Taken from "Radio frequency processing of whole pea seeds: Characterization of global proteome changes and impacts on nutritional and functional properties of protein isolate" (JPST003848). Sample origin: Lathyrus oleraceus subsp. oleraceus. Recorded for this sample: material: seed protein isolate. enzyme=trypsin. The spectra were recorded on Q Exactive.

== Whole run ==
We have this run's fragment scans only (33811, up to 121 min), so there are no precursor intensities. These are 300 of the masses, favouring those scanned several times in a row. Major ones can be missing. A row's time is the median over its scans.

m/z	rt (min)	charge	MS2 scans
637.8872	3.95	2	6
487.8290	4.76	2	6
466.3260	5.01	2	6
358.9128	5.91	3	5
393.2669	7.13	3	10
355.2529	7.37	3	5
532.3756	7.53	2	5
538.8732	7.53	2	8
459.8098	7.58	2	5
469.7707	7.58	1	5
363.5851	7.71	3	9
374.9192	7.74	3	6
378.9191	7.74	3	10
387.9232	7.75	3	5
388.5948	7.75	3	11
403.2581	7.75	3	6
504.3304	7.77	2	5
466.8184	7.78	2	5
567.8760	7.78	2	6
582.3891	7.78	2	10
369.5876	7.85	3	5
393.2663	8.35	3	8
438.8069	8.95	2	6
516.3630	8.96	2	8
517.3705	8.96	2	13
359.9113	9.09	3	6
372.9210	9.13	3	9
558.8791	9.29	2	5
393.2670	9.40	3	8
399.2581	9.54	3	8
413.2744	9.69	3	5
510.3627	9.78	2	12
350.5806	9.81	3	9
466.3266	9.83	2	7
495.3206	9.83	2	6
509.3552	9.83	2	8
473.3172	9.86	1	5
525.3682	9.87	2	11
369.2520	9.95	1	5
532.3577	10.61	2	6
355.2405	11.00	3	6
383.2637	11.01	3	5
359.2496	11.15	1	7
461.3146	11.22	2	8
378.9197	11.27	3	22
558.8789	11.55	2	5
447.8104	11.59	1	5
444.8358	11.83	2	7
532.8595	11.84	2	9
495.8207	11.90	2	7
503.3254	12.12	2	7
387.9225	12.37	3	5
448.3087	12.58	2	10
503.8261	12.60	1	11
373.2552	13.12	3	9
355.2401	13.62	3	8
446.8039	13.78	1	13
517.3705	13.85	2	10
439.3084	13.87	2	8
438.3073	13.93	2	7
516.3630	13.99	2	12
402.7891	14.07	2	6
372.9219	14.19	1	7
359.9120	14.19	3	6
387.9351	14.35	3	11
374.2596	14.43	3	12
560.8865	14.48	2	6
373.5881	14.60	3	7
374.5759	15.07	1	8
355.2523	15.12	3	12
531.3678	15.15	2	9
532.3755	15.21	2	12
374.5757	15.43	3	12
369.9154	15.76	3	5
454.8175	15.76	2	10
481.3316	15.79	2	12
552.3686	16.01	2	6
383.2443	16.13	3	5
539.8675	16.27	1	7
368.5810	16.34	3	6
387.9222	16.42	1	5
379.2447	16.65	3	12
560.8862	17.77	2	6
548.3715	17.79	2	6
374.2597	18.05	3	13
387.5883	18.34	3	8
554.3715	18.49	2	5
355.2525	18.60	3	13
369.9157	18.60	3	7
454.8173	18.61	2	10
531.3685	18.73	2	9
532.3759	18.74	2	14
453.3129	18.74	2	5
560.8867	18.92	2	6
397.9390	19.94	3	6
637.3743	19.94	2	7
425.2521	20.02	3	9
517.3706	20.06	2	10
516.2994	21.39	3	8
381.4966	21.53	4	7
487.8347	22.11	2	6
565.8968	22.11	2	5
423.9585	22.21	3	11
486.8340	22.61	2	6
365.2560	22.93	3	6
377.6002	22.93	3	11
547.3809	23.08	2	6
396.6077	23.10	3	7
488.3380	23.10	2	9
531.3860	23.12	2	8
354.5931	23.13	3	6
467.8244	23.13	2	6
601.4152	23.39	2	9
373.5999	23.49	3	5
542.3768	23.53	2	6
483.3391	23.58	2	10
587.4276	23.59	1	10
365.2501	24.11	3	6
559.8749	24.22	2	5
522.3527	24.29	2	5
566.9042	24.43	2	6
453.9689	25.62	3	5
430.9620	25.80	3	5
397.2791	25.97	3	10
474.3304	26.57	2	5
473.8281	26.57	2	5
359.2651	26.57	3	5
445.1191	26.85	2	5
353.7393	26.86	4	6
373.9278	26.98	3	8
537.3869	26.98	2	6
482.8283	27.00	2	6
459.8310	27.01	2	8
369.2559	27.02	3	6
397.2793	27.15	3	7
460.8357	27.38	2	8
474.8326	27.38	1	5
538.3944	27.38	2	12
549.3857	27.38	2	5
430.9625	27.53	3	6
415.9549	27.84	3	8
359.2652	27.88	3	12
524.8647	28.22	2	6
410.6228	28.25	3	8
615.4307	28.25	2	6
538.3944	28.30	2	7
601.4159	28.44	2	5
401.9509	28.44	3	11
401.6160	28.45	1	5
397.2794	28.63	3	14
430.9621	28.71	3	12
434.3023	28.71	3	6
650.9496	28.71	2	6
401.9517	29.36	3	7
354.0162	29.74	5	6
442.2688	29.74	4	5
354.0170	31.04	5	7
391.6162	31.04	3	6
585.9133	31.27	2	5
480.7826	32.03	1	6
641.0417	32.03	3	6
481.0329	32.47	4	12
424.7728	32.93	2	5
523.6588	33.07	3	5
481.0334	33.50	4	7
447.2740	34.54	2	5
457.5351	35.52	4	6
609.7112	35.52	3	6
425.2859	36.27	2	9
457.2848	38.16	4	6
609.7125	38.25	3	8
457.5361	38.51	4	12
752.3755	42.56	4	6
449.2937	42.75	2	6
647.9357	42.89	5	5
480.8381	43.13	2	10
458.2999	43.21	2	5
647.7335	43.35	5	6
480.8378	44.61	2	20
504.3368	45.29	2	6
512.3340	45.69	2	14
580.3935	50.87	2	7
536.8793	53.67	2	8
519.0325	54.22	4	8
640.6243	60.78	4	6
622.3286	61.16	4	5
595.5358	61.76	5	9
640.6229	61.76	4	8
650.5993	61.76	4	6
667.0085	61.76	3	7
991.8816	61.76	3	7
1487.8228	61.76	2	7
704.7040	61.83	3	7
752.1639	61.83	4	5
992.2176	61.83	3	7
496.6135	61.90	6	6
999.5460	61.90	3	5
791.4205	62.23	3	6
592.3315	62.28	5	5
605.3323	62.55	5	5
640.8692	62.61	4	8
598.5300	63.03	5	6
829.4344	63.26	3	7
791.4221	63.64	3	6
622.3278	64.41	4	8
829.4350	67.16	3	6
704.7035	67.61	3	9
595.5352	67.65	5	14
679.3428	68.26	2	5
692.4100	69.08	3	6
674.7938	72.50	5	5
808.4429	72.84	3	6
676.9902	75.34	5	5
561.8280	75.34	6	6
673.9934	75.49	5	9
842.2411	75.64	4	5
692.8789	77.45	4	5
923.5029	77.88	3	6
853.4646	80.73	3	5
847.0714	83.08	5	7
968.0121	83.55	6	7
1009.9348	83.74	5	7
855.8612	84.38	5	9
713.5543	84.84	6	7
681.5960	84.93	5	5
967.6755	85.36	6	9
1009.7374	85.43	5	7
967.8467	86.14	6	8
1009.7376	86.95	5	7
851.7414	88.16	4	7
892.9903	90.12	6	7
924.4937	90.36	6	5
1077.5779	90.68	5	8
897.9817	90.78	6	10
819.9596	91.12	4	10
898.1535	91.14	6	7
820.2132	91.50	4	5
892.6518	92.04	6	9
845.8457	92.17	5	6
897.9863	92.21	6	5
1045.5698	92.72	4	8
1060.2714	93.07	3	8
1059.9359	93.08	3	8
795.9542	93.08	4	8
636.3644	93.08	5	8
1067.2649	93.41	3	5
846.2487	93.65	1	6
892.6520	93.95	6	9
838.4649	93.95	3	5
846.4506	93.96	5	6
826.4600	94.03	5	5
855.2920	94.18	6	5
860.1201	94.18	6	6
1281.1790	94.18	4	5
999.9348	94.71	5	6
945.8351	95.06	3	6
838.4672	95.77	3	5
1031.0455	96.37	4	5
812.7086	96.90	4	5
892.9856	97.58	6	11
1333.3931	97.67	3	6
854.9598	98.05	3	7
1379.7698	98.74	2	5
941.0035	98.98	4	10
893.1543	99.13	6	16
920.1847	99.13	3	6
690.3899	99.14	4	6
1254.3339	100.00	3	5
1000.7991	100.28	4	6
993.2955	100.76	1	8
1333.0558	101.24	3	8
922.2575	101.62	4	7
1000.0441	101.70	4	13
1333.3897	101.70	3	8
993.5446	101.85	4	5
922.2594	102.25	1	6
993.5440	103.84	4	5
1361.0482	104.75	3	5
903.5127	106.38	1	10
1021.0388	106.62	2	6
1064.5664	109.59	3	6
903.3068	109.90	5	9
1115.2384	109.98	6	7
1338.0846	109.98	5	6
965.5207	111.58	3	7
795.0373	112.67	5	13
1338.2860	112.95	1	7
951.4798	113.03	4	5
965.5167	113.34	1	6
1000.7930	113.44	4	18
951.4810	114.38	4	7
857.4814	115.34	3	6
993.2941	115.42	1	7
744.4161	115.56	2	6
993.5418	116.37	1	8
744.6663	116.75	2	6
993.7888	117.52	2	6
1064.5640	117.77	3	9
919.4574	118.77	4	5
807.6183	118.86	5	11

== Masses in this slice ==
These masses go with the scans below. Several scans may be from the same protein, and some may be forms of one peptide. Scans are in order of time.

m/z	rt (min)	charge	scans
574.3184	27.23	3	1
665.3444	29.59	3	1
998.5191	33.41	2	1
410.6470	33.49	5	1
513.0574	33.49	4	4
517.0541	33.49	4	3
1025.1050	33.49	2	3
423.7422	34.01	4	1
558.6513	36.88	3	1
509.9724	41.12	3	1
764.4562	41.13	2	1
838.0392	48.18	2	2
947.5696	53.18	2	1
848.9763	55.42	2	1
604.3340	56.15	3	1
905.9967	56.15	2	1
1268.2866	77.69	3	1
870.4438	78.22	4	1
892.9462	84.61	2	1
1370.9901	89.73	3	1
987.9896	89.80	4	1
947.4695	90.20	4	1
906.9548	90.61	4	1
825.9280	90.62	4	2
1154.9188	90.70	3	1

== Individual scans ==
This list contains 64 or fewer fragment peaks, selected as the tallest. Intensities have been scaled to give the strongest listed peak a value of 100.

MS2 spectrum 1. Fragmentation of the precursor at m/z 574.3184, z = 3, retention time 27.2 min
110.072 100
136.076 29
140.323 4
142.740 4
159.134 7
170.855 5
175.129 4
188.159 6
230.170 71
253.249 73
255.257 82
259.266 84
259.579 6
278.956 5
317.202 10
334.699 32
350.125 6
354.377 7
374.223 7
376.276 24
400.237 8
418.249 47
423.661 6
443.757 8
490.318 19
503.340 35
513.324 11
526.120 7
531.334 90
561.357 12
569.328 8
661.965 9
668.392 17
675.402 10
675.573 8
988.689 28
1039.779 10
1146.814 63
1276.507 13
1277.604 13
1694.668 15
Fragment matches: Imm-H 110.072, Imm-Y 136.076, cleaved tag 230.170, b1 317.202, b4^2+ 334.699, y1 376.276, b2-H2O 400.237, b2 418.249, y2 490.318, a3 503.340, b3-H2O 513.324, b3 531.334, y3 561.357, b4 668.392, y4 675.402
Suggested sequence: (+229.16)-STIHYNTNANK(+229.16) (confidence 99%)
From: p54 protein (p54, O49927)

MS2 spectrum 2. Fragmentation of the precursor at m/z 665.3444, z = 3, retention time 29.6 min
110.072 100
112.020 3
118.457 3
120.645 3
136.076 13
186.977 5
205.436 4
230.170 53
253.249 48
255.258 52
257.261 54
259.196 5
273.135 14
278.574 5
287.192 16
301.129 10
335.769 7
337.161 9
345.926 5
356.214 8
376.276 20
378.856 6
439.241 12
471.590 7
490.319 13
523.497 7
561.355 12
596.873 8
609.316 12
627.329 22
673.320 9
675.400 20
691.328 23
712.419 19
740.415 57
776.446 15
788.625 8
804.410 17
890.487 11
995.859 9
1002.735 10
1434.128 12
Compared with scan 1, the neutral mass is about 273.08 Da heavier. Shared peaks include scan 1's y1, y2, y3 and y4. Shifted by that mass: scan 1's b2 to 691.328 (b5 here), b3 to 804.410 (b6 here).
Fragment matches: Imm-H 110.072, Imm-Y 136.076, cleaved tag 230.170, a1 259.196, b1 287.192, b2 356.214, y1 376.276, y2 490.319, y3 561.355, b5-CH4SO 627.329, b5-H2O 673.320, y4 675.400, b5 691.328, b6-CH4SO 740.415, y5 776.446, b6 804.410, y6 890.487
Suggested sequence: (+229.16)-GS(-18.01)M(+15.99)STIHYNTNANK(+229.16) (confidence 60%); else (+229.16)-GSM(+15.99)S(-18.01)TIHYNTNANK(+229.16) (confidence 15%); else (+229.16)-GSM(+15.99)ST(-18.01)IHYNTNANK(+229.16) (confidence 10%)
From: p54 protein (p54, O49927)

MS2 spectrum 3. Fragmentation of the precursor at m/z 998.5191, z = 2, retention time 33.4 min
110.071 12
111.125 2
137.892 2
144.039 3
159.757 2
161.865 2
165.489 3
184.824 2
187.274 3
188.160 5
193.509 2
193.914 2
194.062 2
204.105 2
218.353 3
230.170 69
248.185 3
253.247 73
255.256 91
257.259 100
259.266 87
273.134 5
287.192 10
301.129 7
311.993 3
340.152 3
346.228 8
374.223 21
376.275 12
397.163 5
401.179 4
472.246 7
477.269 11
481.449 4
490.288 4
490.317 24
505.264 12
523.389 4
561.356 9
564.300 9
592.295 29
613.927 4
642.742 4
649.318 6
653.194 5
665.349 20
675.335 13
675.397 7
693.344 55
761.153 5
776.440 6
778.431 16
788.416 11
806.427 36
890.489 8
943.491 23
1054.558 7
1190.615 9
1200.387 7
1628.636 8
Compared with scan 1, this peptide measures about 275.09 Da heavier. Shared peaks include that scan's y1, y2, y3 and y4. Shifted by that mass, divided by the ion's charge: scan 1's b1 to 592.295 (b4 here), b2 to 693.344 (b5 here), b3 to 806.427 (b6 here), b4 to 943.491 (b7 here), b4^2+ to 472.246 (b7^2+ here).
Fragment matches: Imm-H 110.071, cleaved tag 230.170, b1 287.192, a2 346.228, b2 374.223, y1 376.275, NTNA internal 401.179, b7^2+ 472.246, a3 477.269, y2 490.317, b3 505.264, y3 561.356, a4 564.300, b4 592.295, a5 665.349, b5-H2O 675.335, y4 675.397, b5 693.344, y5 776.440, a6 778.431, b6-H2O 788.416, b6 806.427, y6 890.489, b7 943.491, y8 1190.615
Suggested sequence: (+229.16)-GSMSTIHYNTNANK(+229.16) (confidence 99%)
From: p54 protein (p54, O49927)

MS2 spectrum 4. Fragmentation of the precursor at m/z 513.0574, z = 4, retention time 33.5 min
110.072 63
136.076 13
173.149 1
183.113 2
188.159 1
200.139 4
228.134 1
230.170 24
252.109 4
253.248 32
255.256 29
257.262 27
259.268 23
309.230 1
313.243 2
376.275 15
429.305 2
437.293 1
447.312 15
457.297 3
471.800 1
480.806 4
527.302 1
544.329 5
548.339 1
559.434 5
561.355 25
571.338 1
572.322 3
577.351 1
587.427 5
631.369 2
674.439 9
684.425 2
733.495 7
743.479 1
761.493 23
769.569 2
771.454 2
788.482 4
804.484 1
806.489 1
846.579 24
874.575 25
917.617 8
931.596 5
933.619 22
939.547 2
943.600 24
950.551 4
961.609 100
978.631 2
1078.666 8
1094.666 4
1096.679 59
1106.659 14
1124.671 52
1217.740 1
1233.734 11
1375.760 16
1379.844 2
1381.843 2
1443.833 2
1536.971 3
Fragment matches: Imm-H 110.072, Imm-Y 136.076, NI-CO internal 200.139, NI internal 228.134, cleaved tag 230.170, HN internal 252.109, y1 376.275, y2-H2O 429.305, y2 447.312, y3-NH3 544.329, a1 559.434, y3 561.355, b1 587.427, b7^2+ 631.369, y4 674.439, a3 733.495, b3-H2O 743.479, b3 761.493, y5-NH3 771.454, y5 788.482, a4 846.579, b4 874.575, a5 933.619, b5-H2O 943.600, b5 961.609, a6 1096.679, b6-H2O 1106.659, b6 1124.671, b8 1375.760
Suggested sequence: (+229.16)-K(+229.16)SSISYHNINAK(+229.16) (confidence 99%)
From: p54 protein (p54, O49927)

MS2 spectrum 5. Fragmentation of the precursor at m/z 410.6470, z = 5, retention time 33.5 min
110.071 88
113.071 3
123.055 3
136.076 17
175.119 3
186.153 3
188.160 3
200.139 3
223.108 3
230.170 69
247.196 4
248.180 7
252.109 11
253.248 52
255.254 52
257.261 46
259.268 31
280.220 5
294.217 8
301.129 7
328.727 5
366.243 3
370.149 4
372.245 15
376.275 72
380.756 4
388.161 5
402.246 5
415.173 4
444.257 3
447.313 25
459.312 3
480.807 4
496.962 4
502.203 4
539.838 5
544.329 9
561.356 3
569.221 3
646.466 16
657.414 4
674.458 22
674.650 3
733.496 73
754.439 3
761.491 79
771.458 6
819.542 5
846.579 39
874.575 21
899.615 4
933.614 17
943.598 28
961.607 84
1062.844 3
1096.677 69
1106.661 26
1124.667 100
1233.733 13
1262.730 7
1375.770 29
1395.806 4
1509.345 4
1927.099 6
Same neutral mass as scan 4, in a different charge state and at about the same time. Recurring here: scan 4's b3, b4, b5, b6, b8, y1, y2 and y3.
Fragment matches: Imm-H 110.071, Imm-Y 136.076, cleaved tag 230.170, HN internal 252.109, b1^2+ 294.217, YH internal 301.129, b2-H2O^2+ 328.727, SYH-H2O internal 370.149, b3-H2O^2+ 372.245, y1 376.275, SYH internal 388.161, YHN internal 415.173, y2 447.313, b9^3+ 496.962, SYHN internal 502.203, y3-NH3 544.329, y3 561.356, a2 646.466, y4-NH3 657.414, b2 674.458, a3 733.496, b3 761.491, y5-NH3 771.458, a4 846.579, b4 874.575, a5 933.614, b5-H2O 943.598, b5 961.607, a6 1096.677, b6-H2O 1106.661, b6 1124.667, b8 1375.770
Suggested sequence: (+229.16)-K(+229.16)SSISYHNINAK(+229.16) (confidence 99%)
From: p54 protein (p54, O49927)

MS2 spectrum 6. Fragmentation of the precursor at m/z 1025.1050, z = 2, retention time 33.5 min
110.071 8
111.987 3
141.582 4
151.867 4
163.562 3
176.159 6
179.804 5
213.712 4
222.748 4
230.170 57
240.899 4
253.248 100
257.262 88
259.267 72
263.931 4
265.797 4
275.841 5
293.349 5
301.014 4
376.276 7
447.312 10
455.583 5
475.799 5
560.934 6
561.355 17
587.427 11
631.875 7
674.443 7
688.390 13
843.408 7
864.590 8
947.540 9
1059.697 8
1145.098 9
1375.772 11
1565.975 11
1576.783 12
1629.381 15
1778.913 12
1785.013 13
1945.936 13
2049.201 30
The same neutral mass as scan 5, in a different charge state and at about the same time. Shared peaks include scan 5's b8, y1, y2 and y3.
Fragment matches: Imm-H 110.071, cleaved tag 230.170, y1 376.276, y2 447.312, y3 561.355, b1 587.427, y4 674.443, b8^2+ 688.390, b8 1375.772, parent 2049.201
Suggested sequence: (+229.16)-K(+229.16)SSISYHNINAK(+229.16) (confidence 90%)
From: p54 protein (p54, O49927)

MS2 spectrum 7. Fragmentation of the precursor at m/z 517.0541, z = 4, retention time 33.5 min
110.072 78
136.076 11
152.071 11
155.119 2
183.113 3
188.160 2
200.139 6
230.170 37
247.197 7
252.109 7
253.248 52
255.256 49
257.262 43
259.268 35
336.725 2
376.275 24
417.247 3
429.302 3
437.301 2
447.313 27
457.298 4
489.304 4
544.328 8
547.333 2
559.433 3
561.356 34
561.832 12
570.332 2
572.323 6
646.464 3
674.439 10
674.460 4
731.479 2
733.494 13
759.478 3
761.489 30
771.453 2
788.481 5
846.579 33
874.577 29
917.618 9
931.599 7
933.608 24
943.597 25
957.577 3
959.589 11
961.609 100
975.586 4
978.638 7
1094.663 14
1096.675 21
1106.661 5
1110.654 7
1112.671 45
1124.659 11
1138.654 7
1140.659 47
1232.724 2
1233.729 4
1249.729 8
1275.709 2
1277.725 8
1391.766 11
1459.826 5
Relative to scan 4, this peptide measures about 15.99 Da heavier. Shared peaks include scan 4's b3, b4, b5, y1, y2, y3, y4 and y5. Shifted by that mass: that scan's b8 to 1391.766.
Fragment matches: Imm-H 110.072, Imm-Y 136.076, cleaved tag 230.170, y1 376.275, y2-H2O 429.302, y2 447.313, y3-NH3 544.328, a1 559.433, y3 561.356, a2 646.464, y4 674.439, b2 674.460, a3 733.494, b3 761.489, y5-NH3 771.453, y5 788.481, a4 846.579, b4 874.577, a5 933.608, b5-H2O 943.597, b5 961.609, b6-H2O 1106.661, a7 1249.729, b7 1277.725, b8 1391.766
Suggested sequence: (+229.16)-K(+229.16)SSISYH(+15.99)NINAK(+229.16) (confidence 75%)
From: p54 protein (p54, O49927), if the peptide is right

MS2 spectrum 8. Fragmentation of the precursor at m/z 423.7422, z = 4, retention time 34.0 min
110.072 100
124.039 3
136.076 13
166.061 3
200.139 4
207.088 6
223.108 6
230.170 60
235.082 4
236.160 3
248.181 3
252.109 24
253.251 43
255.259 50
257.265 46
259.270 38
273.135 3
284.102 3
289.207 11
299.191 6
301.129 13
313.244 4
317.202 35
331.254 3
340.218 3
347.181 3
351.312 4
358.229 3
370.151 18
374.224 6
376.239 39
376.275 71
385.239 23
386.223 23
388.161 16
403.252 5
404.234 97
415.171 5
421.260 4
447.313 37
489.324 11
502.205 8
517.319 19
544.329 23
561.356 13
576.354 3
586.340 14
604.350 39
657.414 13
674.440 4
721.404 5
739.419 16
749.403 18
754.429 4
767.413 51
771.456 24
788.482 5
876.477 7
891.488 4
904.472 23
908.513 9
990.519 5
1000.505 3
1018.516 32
Against scan 6, the neutral mass is about 357.26 Da lighter. The peaks in common include scan 6's y1, y2, y3 and y4. Shifted by that mass: that scan's b8 to 1018.516 (b7 here).
Fragment matches: Imm-H 110.072, Imm-Y 136.076, cleaved tag 230.170, HN internal 252.109, YH-CO internal 273.135, a1 289.207, YH internal 301.129, b1 317.202, SYH-H2O internal 370.151, a2 376.239, y1 376.275, b2-H2O 386.223, SYH internal 388.161, b2 404.234, YHN internal 415.171, y2 447.313, a3 489.324, SYHN internal 502.205, b3 517.319, y3-NH3 544.329, y3 561.356, a4 576.354, b4-H2O 586.340, b4 604.350, y4-NH3 657.414, y4 674.440, a5 739.419, b5-H2O 749.403, b5 767.413, y5-NH3 771.456, y5 788.482, a6 876.477, b6 904.472, y6-NH3 908.513, a7 990.519, b7-H2O 1000.505, b7 1018.516
Suggested sequence: (+229.16)-SSISYHNINAK(+229.16) (confidence 99%)
From: p54 protein (p54, O49927)

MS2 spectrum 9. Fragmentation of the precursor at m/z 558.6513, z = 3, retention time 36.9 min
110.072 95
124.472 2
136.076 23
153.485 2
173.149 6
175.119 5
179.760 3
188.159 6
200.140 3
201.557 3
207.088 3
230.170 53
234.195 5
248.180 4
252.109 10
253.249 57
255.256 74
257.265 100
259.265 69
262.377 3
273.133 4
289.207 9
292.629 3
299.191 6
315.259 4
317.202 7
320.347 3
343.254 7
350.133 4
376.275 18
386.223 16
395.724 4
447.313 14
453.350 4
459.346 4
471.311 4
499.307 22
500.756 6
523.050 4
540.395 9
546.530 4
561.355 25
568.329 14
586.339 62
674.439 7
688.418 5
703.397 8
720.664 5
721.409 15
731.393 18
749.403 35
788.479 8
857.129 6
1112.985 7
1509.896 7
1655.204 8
Against scan 8, this peptide measures about 18.01 Da lighter. Shared peaks include scan 8's b1, y1, y2, y3, y4 and y5. Shifted by that mass: that scan's b2 to 386.223, b3 to 499.307, b4 to 586.339, b5 to 749.403.
Fragment matches: Imm-H 110.072, Imm-Y 136.076, cleaved tag 230.170, HN internal 252.109, a1 289.207, b1 317.202, y1 376.275, b2 386.223, y2 447.313, a3 471.311, b3 499.307, b7^2+ 500.756, y3 561.355, b4-H2O 568.329, b4 586.339, y4 674.439, a5 721.409, b5-H2O 731.393, b5 749.403, y5 788.479
Suggested sequence: (+229.16)-SS(-18.01)ISYHNINAK(+229.16) (confidence 70%); else (+229.16)-S(-18.01)SISYHNINAK(+229.16) (confidence 10%); else (+229.16)-SSIS(-18.01)YHNINAK(+229.16) (confidence 5%)
From: p54 protein (p54, O49927)

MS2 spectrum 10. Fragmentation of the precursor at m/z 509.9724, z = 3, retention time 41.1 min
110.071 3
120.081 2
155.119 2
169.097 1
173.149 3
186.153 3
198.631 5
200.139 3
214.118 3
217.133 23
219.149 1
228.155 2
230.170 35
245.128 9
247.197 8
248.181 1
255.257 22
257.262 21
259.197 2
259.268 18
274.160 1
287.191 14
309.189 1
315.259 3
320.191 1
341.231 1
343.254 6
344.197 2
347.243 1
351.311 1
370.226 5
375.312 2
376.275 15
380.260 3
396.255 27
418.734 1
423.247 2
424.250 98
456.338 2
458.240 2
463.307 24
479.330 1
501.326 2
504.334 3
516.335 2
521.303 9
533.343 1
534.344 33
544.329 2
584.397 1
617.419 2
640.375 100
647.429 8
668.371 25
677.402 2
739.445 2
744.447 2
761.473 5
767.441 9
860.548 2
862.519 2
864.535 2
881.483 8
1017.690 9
Fragment matches: Imm-H 110.071, Imm-F 120.081, VN internal 214.118, PF-CO internal 217.133, cleaved tag 230.170, PF internal 245.128, a1 259.197, b1 287.191, PFV internal 344.197, y1 376.275, a2 396.255, b2 424.250, PFVN internal 458.240, y2 463.307, y3-H2O 516.335, b3 521.303, y3 534.344, a4 640.375, y4 647.429, b4 668.371, a5 739.445, y5-NH3 744.447, y5 761.473, b5 767.441, y6 860.548, b6 881.483
Suggested sequence: (+229.16)-GHPFVNIASK(+229.16) (confidence 99%)
From: p54 protein (p54, O49927)

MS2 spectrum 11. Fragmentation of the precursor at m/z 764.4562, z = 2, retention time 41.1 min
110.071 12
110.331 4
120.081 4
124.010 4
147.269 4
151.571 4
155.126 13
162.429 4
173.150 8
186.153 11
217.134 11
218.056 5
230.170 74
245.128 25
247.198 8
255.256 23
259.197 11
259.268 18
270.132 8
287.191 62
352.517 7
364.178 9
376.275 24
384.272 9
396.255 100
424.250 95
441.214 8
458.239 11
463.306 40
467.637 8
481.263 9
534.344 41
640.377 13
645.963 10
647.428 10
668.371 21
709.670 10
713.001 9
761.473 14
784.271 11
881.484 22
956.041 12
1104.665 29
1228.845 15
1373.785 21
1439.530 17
The same neutral mass as scan 10, at another charge and at about the same time. Recurring here: scan 10's b2, b4, b6, y1, y2, y3, y4 and y5.
Fragment matches: Imm-H 110.071, Imm-F 120.081, PF-CO internal 217.134, cleaved tag 230.170, PF internal 245.128, a1 259.197, b1 287.191, y1 376.275, a2 396.255, b2 424.250, PFVN internal 458.239, y2 463.306, y3 534.344, a4 640.377, y4 647.428, b4 668.371, y5 761.473, b6 881.484, y8 1104.665
Suggested sequence: (+229.16)-GHPFVNIASK(+229.16) (confidence 99%)
From: p54 protein (p54, O49927)

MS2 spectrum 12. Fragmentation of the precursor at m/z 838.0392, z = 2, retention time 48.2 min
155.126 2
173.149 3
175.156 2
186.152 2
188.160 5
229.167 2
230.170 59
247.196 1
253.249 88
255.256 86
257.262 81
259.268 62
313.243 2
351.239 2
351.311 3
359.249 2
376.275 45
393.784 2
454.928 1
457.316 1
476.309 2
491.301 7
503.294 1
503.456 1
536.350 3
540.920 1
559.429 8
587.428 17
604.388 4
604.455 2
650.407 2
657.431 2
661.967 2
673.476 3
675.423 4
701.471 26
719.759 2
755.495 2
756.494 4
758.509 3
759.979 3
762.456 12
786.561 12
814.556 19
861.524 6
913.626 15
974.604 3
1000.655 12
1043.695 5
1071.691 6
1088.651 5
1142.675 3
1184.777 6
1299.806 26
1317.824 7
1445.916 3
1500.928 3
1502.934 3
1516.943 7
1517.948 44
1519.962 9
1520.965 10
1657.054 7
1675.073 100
Fragment matches: cleaved tag 230.170, y1-NH3 359.249, y1 376.275, b4^2+ 457.316, y2 491.301, b6^2+ 536.350, a1 559.429, b1 587.428, y3 604.388, b8^2+ 650.407, a2 673.476, y4 675.423, b2 701.471, y5 762.456, a3 786.561, b3 814.556, y6 861.524, b4 913.626, y7 974.604, b5 1000.655, a6 1043.695, b6 1071.691, y8 1088.651, b7 1184.777, b8 1299.806, parent 1675.073
Suggested sequence: (+229.16)-K(+229.16)NIVSALDK(+229.16) (confidence 99%)
From: p54 protein (p54, O49927)

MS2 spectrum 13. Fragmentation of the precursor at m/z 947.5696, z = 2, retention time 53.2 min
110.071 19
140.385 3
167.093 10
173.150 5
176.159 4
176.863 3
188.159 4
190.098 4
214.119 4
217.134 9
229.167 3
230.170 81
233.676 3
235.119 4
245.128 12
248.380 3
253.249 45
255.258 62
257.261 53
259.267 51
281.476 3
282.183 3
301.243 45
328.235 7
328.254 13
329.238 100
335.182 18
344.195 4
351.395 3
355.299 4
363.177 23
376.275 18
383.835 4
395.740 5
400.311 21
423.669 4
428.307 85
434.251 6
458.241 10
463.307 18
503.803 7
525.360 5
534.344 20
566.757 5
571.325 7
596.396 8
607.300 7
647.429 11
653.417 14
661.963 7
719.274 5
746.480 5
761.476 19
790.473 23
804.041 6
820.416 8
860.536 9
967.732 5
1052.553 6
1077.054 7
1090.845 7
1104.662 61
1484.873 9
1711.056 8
Relative to scan 11, this peptide measures about 366.23 Da heavier. Shared peaks include that scan's y1, y2, y3, y4, y5 and y8. Moved by the same mass: scan 11's b1 to 653.417 (b5 here), b2 to 790.473 (b6 here).
Fragment matches: Imm-H 110.071, VN internal 214.119, PF-CO internal 217.134, cleaved tag 230.170, HP internal 235.119, PF internal 245.128, a1 301.243, b1 329.238, PFV internal 344.195, PAGH internal 363.177, y1 376.275, a2 400.311, b2 428.307, PFVN internal 458.241, y2 463.307, b3 525.360, y3 534.344, PFVNI internal 571.325, b4 596.396, PAGHPF internal 607.300, y4 647.429, b5 653.417, y5 761.476, b6 790.473, y6 860.536, y8 1104.662
Suggested sequence: (+229.16)-VVPAGHPFVNIASK(+229.16) (confidence 99%)
From: p54 protein (p54, O49927)

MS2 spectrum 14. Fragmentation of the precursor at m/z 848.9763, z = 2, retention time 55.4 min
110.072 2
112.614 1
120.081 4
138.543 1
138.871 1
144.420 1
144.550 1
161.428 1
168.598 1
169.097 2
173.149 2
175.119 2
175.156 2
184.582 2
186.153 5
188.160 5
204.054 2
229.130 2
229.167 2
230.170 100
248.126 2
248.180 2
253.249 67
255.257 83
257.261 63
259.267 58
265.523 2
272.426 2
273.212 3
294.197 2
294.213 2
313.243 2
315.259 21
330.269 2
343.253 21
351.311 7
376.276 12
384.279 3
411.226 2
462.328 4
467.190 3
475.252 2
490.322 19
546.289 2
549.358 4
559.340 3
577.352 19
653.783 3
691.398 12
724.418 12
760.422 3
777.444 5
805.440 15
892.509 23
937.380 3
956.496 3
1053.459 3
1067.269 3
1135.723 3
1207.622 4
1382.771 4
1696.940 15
Fragment matches: Imm-F 120.081, cleaved tag 230.170, a1 315.259, b1 343.253, y1 376.276, a2 462.328, b2 490.322, a3 549.358, b3-H2O 559.340, b3 577.352, b4 691.398, y4 724.418, y5-H2O 777.444, b5 805.440, y6 892.509, b7-NH3 956.496, b9 1207.622, parent 1696.940
Suggested sequence: (+229.16)-IFSNNPAFSNK(+229.16) (confidence 99%)
From: p54 protein (p54, O49927)

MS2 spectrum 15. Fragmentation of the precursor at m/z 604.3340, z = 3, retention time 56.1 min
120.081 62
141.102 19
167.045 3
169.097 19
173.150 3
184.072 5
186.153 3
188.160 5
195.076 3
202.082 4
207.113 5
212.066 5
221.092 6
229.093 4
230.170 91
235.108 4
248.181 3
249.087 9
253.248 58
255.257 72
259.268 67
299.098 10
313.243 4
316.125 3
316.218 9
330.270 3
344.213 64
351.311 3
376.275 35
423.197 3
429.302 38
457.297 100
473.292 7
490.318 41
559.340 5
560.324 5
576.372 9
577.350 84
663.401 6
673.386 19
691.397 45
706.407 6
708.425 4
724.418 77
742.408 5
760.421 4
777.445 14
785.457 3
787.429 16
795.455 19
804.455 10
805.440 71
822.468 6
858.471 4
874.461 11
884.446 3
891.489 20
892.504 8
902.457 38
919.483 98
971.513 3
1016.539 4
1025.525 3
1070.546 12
Compared with scan 14, the neutral mass is about 114.04 Da heavier. The peaks in common include that scan's y1, y4 and y6. Shifted by that mass: that scan's b1 to 457.297 (b2 here), b3 to 691.397 (b4 here), b4 to 805.440 (b5 here), b5 to 919.483 (b6 here).
Fragment matches: Imm-F 120.081, PA-CO internal 141.102, PA internal 169.097, SN-H2O internal 184.072, SN internal 202.082, FS-CO internal 207.113, NN internal 229.093, cleaved tag 230.170, FS internal 235.108, SNN internal 316.125, a1 316.218, b1 344.213, y1 376.275, a2 429.302, b2 457.297, y2-NH3 473.292, y2 490.318, y3-H2O 559.340, y3-NH3 560.324, a3 576.372, y3 577.350, a4 663.401, b4-H2O 673.386, b4 691.397, y4-H2O 706.407, y4 724.418, y5-H2O 777.445, b5-H2O 787.429, y5 795.455, b5 805.440, a6 891.489, y6 892.504, b6-NH3 902.457, b6 919.483, b7 1016.539, b8-NH3 1070.546
Suggested sequence: (+229.16)-NIFSNNPAFSNK(+229.16) (confidence 99%)
From: p54 protein (p54, O49927)

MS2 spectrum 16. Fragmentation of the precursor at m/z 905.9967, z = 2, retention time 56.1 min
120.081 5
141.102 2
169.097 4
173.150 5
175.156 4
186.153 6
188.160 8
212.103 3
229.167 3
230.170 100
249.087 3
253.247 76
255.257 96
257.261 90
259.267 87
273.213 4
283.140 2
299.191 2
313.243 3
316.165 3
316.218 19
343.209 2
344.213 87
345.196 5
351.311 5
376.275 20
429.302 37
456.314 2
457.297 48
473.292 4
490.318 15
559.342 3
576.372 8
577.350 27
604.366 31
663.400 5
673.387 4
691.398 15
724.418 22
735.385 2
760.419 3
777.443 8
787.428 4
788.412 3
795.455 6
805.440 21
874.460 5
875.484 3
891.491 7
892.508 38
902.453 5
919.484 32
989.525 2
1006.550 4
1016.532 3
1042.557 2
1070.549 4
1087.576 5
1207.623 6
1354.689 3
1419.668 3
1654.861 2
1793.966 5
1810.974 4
Same neutral mass as scan 15, at another charge and at about the same time. Shared peaks include that scan's b6, b7, y1, y2, y3, y4, y5 and y6.
Fragment matches: Imm-F 120.081, PA-CO internal 141.102, PA internal 169.097, NP internal 212.103, cleaved tag 230.170, NPA internal 283.140, PAF internal 316.165, a1 316.218, b1 344.213, y1 376.275, a2 429.302, b2 457.297, y2-NH3 473.292, y2 490.318, y3-H2O 559.342, a3 576.372, y3 577.350, b3 604.366, a4 663.400, b4-H2O 673.387, b4 691.398, y4 724.418, y5-H2O 777.443, b5-H2O 787.428, b5-NH3 788.412, y5 795.455, b5 805.440, y6-NH3 875.484, a6 891.491, y6 892.508, b6-NH3 902.453, b6 919.484, y7-NH3 989.525, y7 1006.550, b7 1016.532, b8-NH3 1070.549, b8 1087.576, y9 1207.623, y10 1354.689, parent 1810.974
Suggested sequence: (+229.16)-NIFSNNPAFSNK(+229.16) (confidence 99%)
From: p54 protein (p54, O49927)

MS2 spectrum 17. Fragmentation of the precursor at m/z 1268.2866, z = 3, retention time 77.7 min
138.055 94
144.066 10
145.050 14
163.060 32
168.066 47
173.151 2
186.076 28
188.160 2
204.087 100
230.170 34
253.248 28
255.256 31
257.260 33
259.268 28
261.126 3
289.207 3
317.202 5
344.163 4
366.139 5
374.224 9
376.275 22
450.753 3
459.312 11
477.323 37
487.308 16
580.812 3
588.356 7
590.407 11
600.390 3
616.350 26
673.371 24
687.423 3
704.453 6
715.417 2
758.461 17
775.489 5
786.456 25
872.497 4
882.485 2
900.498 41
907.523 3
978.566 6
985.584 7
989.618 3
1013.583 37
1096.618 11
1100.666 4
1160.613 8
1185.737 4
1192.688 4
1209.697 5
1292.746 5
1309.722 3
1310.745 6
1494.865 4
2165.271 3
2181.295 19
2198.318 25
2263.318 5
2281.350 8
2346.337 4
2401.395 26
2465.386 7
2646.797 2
Fragment matches: no assignments
Suggested sequence: no confident match

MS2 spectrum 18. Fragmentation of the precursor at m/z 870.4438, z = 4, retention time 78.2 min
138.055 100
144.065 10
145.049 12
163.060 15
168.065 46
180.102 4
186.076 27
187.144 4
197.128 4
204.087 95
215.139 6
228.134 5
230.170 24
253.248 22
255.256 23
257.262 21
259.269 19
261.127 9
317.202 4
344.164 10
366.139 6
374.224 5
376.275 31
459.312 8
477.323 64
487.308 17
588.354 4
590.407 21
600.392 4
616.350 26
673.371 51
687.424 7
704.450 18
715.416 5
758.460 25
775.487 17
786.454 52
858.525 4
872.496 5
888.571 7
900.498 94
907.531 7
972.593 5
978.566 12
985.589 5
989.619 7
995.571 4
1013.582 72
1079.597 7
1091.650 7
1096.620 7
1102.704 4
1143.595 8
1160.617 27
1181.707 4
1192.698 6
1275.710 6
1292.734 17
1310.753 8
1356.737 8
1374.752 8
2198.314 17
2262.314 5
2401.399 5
Fragment matches: no assignments
Suggested sequence: unknown

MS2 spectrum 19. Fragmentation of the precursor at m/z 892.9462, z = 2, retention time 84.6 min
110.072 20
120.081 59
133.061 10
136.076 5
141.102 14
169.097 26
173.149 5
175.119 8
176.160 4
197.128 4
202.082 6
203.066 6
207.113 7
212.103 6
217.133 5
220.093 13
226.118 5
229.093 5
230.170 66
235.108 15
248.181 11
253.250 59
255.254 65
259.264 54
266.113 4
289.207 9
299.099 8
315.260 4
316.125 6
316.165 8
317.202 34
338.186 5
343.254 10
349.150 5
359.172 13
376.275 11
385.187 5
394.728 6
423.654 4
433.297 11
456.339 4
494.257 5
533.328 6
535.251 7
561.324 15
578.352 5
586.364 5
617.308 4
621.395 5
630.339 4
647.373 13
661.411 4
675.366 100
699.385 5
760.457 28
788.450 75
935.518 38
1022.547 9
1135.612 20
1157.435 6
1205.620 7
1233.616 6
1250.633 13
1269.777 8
Fragment matches: Imm-F 120.081, y1 133.061, PA-CO internal 141.102, PA internal 169.097, y2-H2O 202.082, y2-NH3 203.066, FS-CO internal 207.113, NP internal 212.103, y2 220.093, NN internal 229.093, cleaved tag 230.170, FS internal 235.108, a1 289.207, SNN internal 316.125, PAF internal 316.165, b1 317.202, y3-H2O 349.150, PFN internal 359.172, a3 533.328, y5 535.251, b3 561.324, a4 647.373, b4 675.366, a5 760.457, b5 788.450, b6 935.518, b7 1022.547, b9-NH3 1233.616, b9 1250.633
Suggested sequence: (+229.16)-SPFNIFSNNPAFSN (confidence 99%)
From: p54 protein (p54, O49927)

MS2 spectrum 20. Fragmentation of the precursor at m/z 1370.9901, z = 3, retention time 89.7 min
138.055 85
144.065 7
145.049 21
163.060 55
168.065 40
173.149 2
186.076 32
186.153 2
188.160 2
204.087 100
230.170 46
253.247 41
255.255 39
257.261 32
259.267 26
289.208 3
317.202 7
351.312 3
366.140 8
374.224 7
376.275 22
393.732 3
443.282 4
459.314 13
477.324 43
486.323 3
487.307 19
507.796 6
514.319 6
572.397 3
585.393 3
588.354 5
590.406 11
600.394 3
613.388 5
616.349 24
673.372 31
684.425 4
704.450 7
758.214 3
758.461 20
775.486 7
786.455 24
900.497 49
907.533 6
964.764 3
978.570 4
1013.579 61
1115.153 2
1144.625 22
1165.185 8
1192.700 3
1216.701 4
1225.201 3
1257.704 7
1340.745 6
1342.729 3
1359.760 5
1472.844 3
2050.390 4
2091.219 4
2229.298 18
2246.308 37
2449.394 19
Fragment matches: ox HexNAc fragment 138.055, ox HexNAc fragment 144.065, ox HexNAc-2H2O 168.065, ox HexNAc-H2O 186.076, ox HexNAc 204.087, cleaved tag 230.170, a1 289.208, b1 317.202, ox HexHexNAc 366.140, b2 374.224, y1 376.275, a3 459.314, y2 477.324, b3 487.307, y3-H2O 572.397, a4 588.354, y3 590.406, b4 616.349, b5 673.372, y4 704.450, y5-NH3 758.461, y5 775.486, b6 786.455, b7 900.497, b8 1013.579, b9 1144.625, Y1^2+ 1225.201, b10 1257.704, b11-H2O 1340.745, Y0 2246.308, Y1 2449.394
Suggested sequence: (+229.16)-SGLEGLNLMLTLAN(+1864.63)ITK(+229.16) (confidence 90%)
From: p54 protein (p54, O49927)

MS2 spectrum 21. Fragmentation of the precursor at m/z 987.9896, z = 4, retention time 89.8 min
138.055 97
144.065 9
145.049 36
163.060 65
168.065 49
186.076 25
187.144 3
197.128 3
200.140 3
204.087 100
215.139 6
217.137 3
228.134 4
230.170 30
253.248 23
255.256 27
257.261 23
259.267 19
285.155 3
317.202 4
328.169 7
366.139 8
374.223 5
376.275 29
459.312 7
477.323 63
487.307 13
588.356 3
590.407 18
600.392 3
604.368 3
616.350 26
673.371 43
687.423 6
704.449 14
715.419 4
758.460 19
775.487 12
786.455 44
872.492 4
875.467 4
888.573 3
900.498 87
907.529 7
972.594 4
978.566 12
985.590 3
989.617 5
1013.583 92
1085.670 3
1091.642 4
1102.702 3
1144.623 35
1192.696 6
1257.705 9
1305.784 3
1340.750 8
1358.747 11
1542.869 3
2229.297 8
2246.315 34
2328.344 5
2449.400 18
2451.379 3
Fragment matches: ox HexNAc fragment 138.055, ox HexNAc fragment 144.065, ox HexNAc-2H2O 168.065, ox HexNAc-H2O 186.076, LT-CO internal 187.144, LT-H2O internal 197.128, LN-CO internal 200.140, ox HexNAc 204.087, LT internal 215.139, LN internal 228.134, cleaved tag 230.170, GLN internal 285.155, b1 317.202, ox HexHexNAc 366.139, b2 374.223, y1 376.275, a3 459.312, y2 477.323, b3 487.307, a4 588.356, y3 590.407, b4 616.350, b5 673.371, y4-NH3 687.423, y4 704.449, y5-NH3 758.460, y5 775.487, b6 786.455, y6 888.573, b7 900.498, y7-NH3 972.594, a8 985.590, y7 989.617, b8 1013.583, y8-NH3 1085.670, y8 1102.702, b9 1144.623, b10 1257.705, b11-H2O 1340.750, b11 1358.747, b13 1542.869, Y0 2246.315, Y1 2449.400
Suggested sequence: (+229.16)-SGLEGLNLMLTLANITK(+229.16) with an N-glycan of about 1703 Da, composition not settled (confidence 90%)
From: p54 protein (p54, O49927)

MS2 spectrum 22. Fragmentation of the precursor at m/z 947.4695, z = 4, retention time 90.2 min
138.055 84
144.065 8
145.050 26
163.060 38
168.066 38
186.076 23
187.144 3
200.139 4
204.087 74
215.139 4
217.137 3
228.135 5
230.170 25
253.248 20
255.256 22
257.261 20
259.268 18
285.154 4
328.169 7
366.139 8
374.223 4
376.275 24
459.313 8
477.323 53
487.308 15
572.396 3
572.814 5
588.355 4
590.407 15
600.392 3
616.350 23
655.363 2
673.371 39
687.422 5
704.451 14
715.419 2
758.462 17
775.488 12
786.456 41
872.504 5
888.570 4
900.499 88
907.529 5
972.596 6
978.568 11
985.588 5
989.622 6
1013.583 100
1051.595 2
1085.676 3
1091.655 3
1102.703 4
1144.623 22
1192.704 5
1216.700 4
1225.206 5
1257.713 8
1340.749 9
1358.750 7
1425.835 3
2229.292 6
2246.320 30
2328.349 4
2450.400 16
Fragment matches: ox HexNAc fragment 138.055, ox HexNAc fragment 144.065, ox HexNAc-2H2O 168.066, ox HexNAc-H2O 186.076, LT-CO internal 187.144, LN-CO internal 200.139, ox HexNAc 204.087, LT internal 215.139, LN internal 228.135, cleaved tag 230.170, GLN internal 285.154, ox HexHexNAc 366.139, b2 374.223, y1 376.275, a3 459.313, y2 477.323, b3 487.308, y3-H2O 572.396, a4 588.355, y3 590.407, b4 616.350, b5-H2O 655.363, b5 673.371, y4-NH3 687.422, y4 704.451, y5-NH3 758.462, y5 775.488, b6 786.456, a7 872.504, y6 888.570, b7 900.499, y7-NH3 972.596, a8 985.588, y7 989.622, b8 1013.583, y8-NH3 1085.676, y8 1102.703, b9 1144.623, Y1^2+ 1225.206, b10 1257.713, b11-H2O 1340.749, b11 1358.750, Y0 2246.320
Suggested sequence: (+229.16)-SGLEGLNLMLTLAN(+1540.53)ITK(+229.16) (confidence 90%)
From: p54 protein (p54, O49927)

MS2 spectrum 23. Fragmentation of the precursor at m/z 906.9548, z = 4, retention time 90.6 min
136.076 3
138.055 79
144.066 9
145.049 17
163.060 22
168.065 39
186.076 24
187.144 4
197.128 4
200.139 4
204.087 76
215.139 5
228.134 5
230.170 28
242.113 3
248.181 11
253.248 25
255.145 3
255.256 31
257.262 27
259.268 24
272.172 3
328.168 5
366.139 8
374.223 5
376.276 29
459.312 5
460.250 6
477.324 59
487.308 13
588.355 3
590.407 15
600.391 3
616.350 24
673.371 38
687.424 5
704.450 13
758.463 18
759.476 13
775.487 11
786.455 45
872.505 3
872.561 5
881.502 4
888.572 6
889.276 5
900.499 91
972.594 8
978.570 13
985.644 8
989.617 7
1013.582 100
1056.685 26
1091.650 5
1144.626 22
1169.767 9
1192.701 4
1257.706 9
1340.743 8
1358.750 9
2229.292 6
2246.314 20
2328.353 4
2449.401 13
Fragment matches: ox HexNAc fragment 138.055, ox HexNAc fragment 144.066, ox HexNAc-2H2O 168.065, ox HexNAc-H2O 186.076, LT-CO internal 187.144, LT-H2O internal 197.128, LN-CO internal 200.139, ox HexNAc 204.087, LT internal 215.139, LN internal 228.134, cleaved tag 230.170, ox HexHexNAc 366.139, b2 374.223, y1 376.276, a3 459.312, y2 477.324, b3 487.308, a4 588.355, y3 590.407, b4 616.350, b5 673.371, y4-NH3 687.424, y4 704.450, y5-NH3 758.463, y5 775.487, b6 786.455, a7 872.505, y6 888.572, b7 900.499, y7-NH3 972.594, y7 989.617, b8 1013.582, b9 1144.626, b10 1257.706, b11-H2O 1340.743, b11 1358.750, Y0 2246.314, Y1 2449.401
Suggested sequence: (+229.16)-SGLEGLNLMLTLAN(+1378.48)ITK(+229.16) (confidence 90%)
From: p54 protein (p54, O49927)

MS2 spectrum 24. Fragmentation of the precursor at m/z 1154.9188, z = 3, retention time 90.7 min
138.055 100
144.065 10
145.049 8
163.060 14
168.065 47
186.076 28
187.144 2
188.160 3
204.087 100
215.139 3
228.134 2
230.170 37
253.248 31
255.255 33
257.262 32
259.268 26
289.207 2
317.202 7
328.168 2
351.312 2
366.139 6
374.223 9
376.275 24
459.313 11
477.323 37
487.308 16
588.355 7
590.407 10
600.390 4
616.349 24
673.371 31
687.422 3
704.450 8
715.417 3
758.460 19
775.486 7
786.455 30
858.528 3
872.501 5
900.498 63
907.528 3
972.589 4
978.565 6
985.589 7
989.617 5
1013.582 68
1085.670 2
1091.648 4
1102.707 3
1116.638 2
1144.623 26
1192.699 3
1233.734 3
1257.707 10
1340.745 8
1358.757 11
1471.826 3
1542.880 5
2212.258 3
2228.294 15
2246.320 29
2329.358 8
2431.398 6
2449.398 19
Fragment matches: ox HexNAc fragment 138.055, ox HexNAc fragment 144.065, ox HexNAc-2H2O 168.065, ox HexNAc-H2O 186.076, LT-CO internal 187.144, ox HexNAc 204.087, LT internal 215.139, LN internal 228.134, cleaved tag 230.170, a1 289.207, b1 317.202, ox HexHexNAc 366.139, b2 374.223, y1 376.275, a3 459.313, y2 477.323, b3 487.308, a4 588.355, y3 590.407, b4 616.349, b5 673.371, y4-NH3 687.422, y4 704.450, y5-NH3 758.460, y5 775.486, b6 786.455, a7 872.501, b7 900.498, y7-NH3 972.589, a8 985.589, y7 989.617, b8 1013.582, y8-NH3 1085.670, y8 1102.707, b9 1144.623, y9 1233.734, b10 1257.707, b11-H2O 1340.745, b11 1358.757, b12 1471.826, b13 1542.880, Y0 2246.320, Y1 2449.398
Suggested sequence: (+229.16)-SGLEGLNLMLTLAN(+1216.42)ITK(+229.16) (confidence 90%)
From: p54 protein (p54, O49927)

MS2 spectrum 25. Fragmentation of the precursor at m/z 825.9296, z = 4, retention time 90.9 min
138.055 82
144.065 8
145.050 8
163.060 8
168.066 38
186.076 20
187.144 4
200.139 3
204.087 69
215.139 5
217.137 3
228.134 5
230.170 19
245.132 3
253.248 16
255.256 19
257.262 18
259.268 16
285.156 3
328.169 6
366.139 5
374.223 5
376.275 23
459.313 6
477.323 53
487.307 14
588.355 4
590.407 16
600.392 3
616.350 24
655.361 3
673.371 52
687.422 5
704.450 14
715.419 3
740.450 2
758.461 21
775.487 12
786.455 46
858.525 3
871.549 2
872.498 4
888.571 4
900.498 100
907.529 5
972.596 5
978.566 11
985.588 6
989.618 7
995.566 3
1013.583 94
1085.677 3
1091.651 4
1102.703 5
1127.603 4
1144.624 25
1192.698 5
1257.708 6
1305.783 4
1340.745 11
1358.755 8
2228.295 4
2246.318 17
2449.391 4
Fragment matches: ox HexNAc fragment 138.055, ox HexNAc fragment 144.065, ox HexNAc-2H2O 168.066, ox HexNAc-H2O 186.076, LT-CO internal 187.144, LN-CO internal 200.139, ox HexNAc 204.087, LT internal 215.139, LM-CO internal 217.137, LN internal 228.134, cleaved tag 230.170, LM internal 245.132, GLN internal 285.156, ox HexHexNAc 366.139, b2 374.223, y1 376.275, a3 459.313, y2 477.323, b3 487.307, a4 588.355, y3 590.407, b4 616.350, b5-H2O 655.361, b5 673.371, y4-NH3 687.422, y4 704.450, y5-NH3 758.461, y5 775.487, b6 786.455, y6-NH3 871.549, a7 872.498, y6 888.571, b7 900.498, y7-NH3 972.596, a8 985.588, y7 989.618, b8-H2O 995.566, b8 1013.583, y8-NH3 1085.677, y8 1102.703, b9-NH3 1127.603, b9 1144.624, b10 1257.708, b11-H2O 1340.745, b11 1358.755, Y0 2246.318, Y1 2449.391
Suggested sequence: (+229.16)-SGLEGLNLMLTLAN(+1054.37)ITK(+229.16) (confidence 90%)
From: p54 protein (p54, O49927)

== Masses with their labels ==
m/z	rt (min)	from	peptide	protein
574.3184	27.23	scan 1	(+229.16)-STIHYNTNANK(+229.16)	p54
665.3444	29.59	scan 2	(+229.16)-GS(-18.01)M(+15.99)STIHYNTNANK(+229.16) (site uncertain)	p54
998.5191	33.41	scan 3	(+229.16)-GSMSTIHYNTNANK(+229.16)	p54
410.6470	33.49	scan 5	(+229.16)-K(+229.16)SSISYHNINAK(+229.16)	p54
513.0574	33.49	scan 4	(+229.16)-K(+229.16)SSISYHNINAK(+229.16)	p54
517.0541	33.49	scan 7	(+229.16)-K(+229.16)SSISYH(+15.99)NINAK(+229.16) (uncertain)	p54, if the peptide is right
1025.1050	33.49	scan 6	(+229.16)-K(+229.16)SSISYHNINAK(+229.16)	p54
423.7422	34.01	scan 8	(+229.16)-SSISYHNINAK(+229.16)	p54
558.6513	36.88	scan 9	(+229.16)-SS(-18.01)ISYHNINAK(+229.16) (site uncertain)	p54
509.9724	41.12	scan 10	(+229.16)-GHPFVNIASK(+229.16)	p54
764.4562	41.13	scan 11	(+229.16)-GHPFVNIASK(+229.16)	p54
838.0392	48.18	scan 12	(+229.16)-K(+229.16)NIVSALDK(+229.16)	p54
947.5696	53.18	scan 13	(+229.16)-VVPAGHPFVNIASK(+229.16)	p54
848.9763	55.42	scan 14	(+229.16)-IFSNNPAFSNK(+229.16)	p54
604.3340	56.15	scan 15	(+229.16)-NIFSNNPAFSNK(+229.16)	p54
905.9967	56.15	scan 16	(+229.16)-NIFSNNPAFSNK(+229.16)	p54
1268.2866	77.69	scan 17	unlabelled	-
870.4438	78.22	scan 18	unlabelled	-
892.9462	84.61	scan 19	(+229.16)-SPFNIFSNNPAFSN	p54
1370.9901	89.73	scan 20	(+229.16)-SGLEGLNLMLTLAN(+1864.63)ITK(+229.16)	p54
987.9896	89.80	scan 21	(+229.16)-SGLEGLNLMLTLANITK(+229.16) carrying about 1703 Da of N-glycan of unsettled composition	p54
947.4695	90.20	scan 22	(+229.16)-SGLEGLNLMLTLAN(+1540.53)ITK(+229.16)	p54
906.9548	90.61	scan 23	(+229.16)-SGLEGLNLMLTLAN(+1378.48)ITK(+229.16)	p54
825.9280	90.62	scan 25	(+229.16)-SGLEGLNLMLTLAN(+1054.37)ITK(+229.16)	p54
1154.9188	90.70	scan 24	(+229.16)-SGLEGLNLMLTLAN(+1216.42)ITK(+229.16)	p54

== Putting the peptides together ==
- Scans 1, 2, 3, 4, 5, 6, 8, 9, 10, 11, 12, 13, 14, 15, 16, 19, 20, 21, 22, 23, 24 and 25: 11 peptides of p54 protein (p54, O49927). These scans cover residues 289-303, 317-347, 376-387, 395-408 and 433-441 of its 483 residues. Scan 7 may belong here too.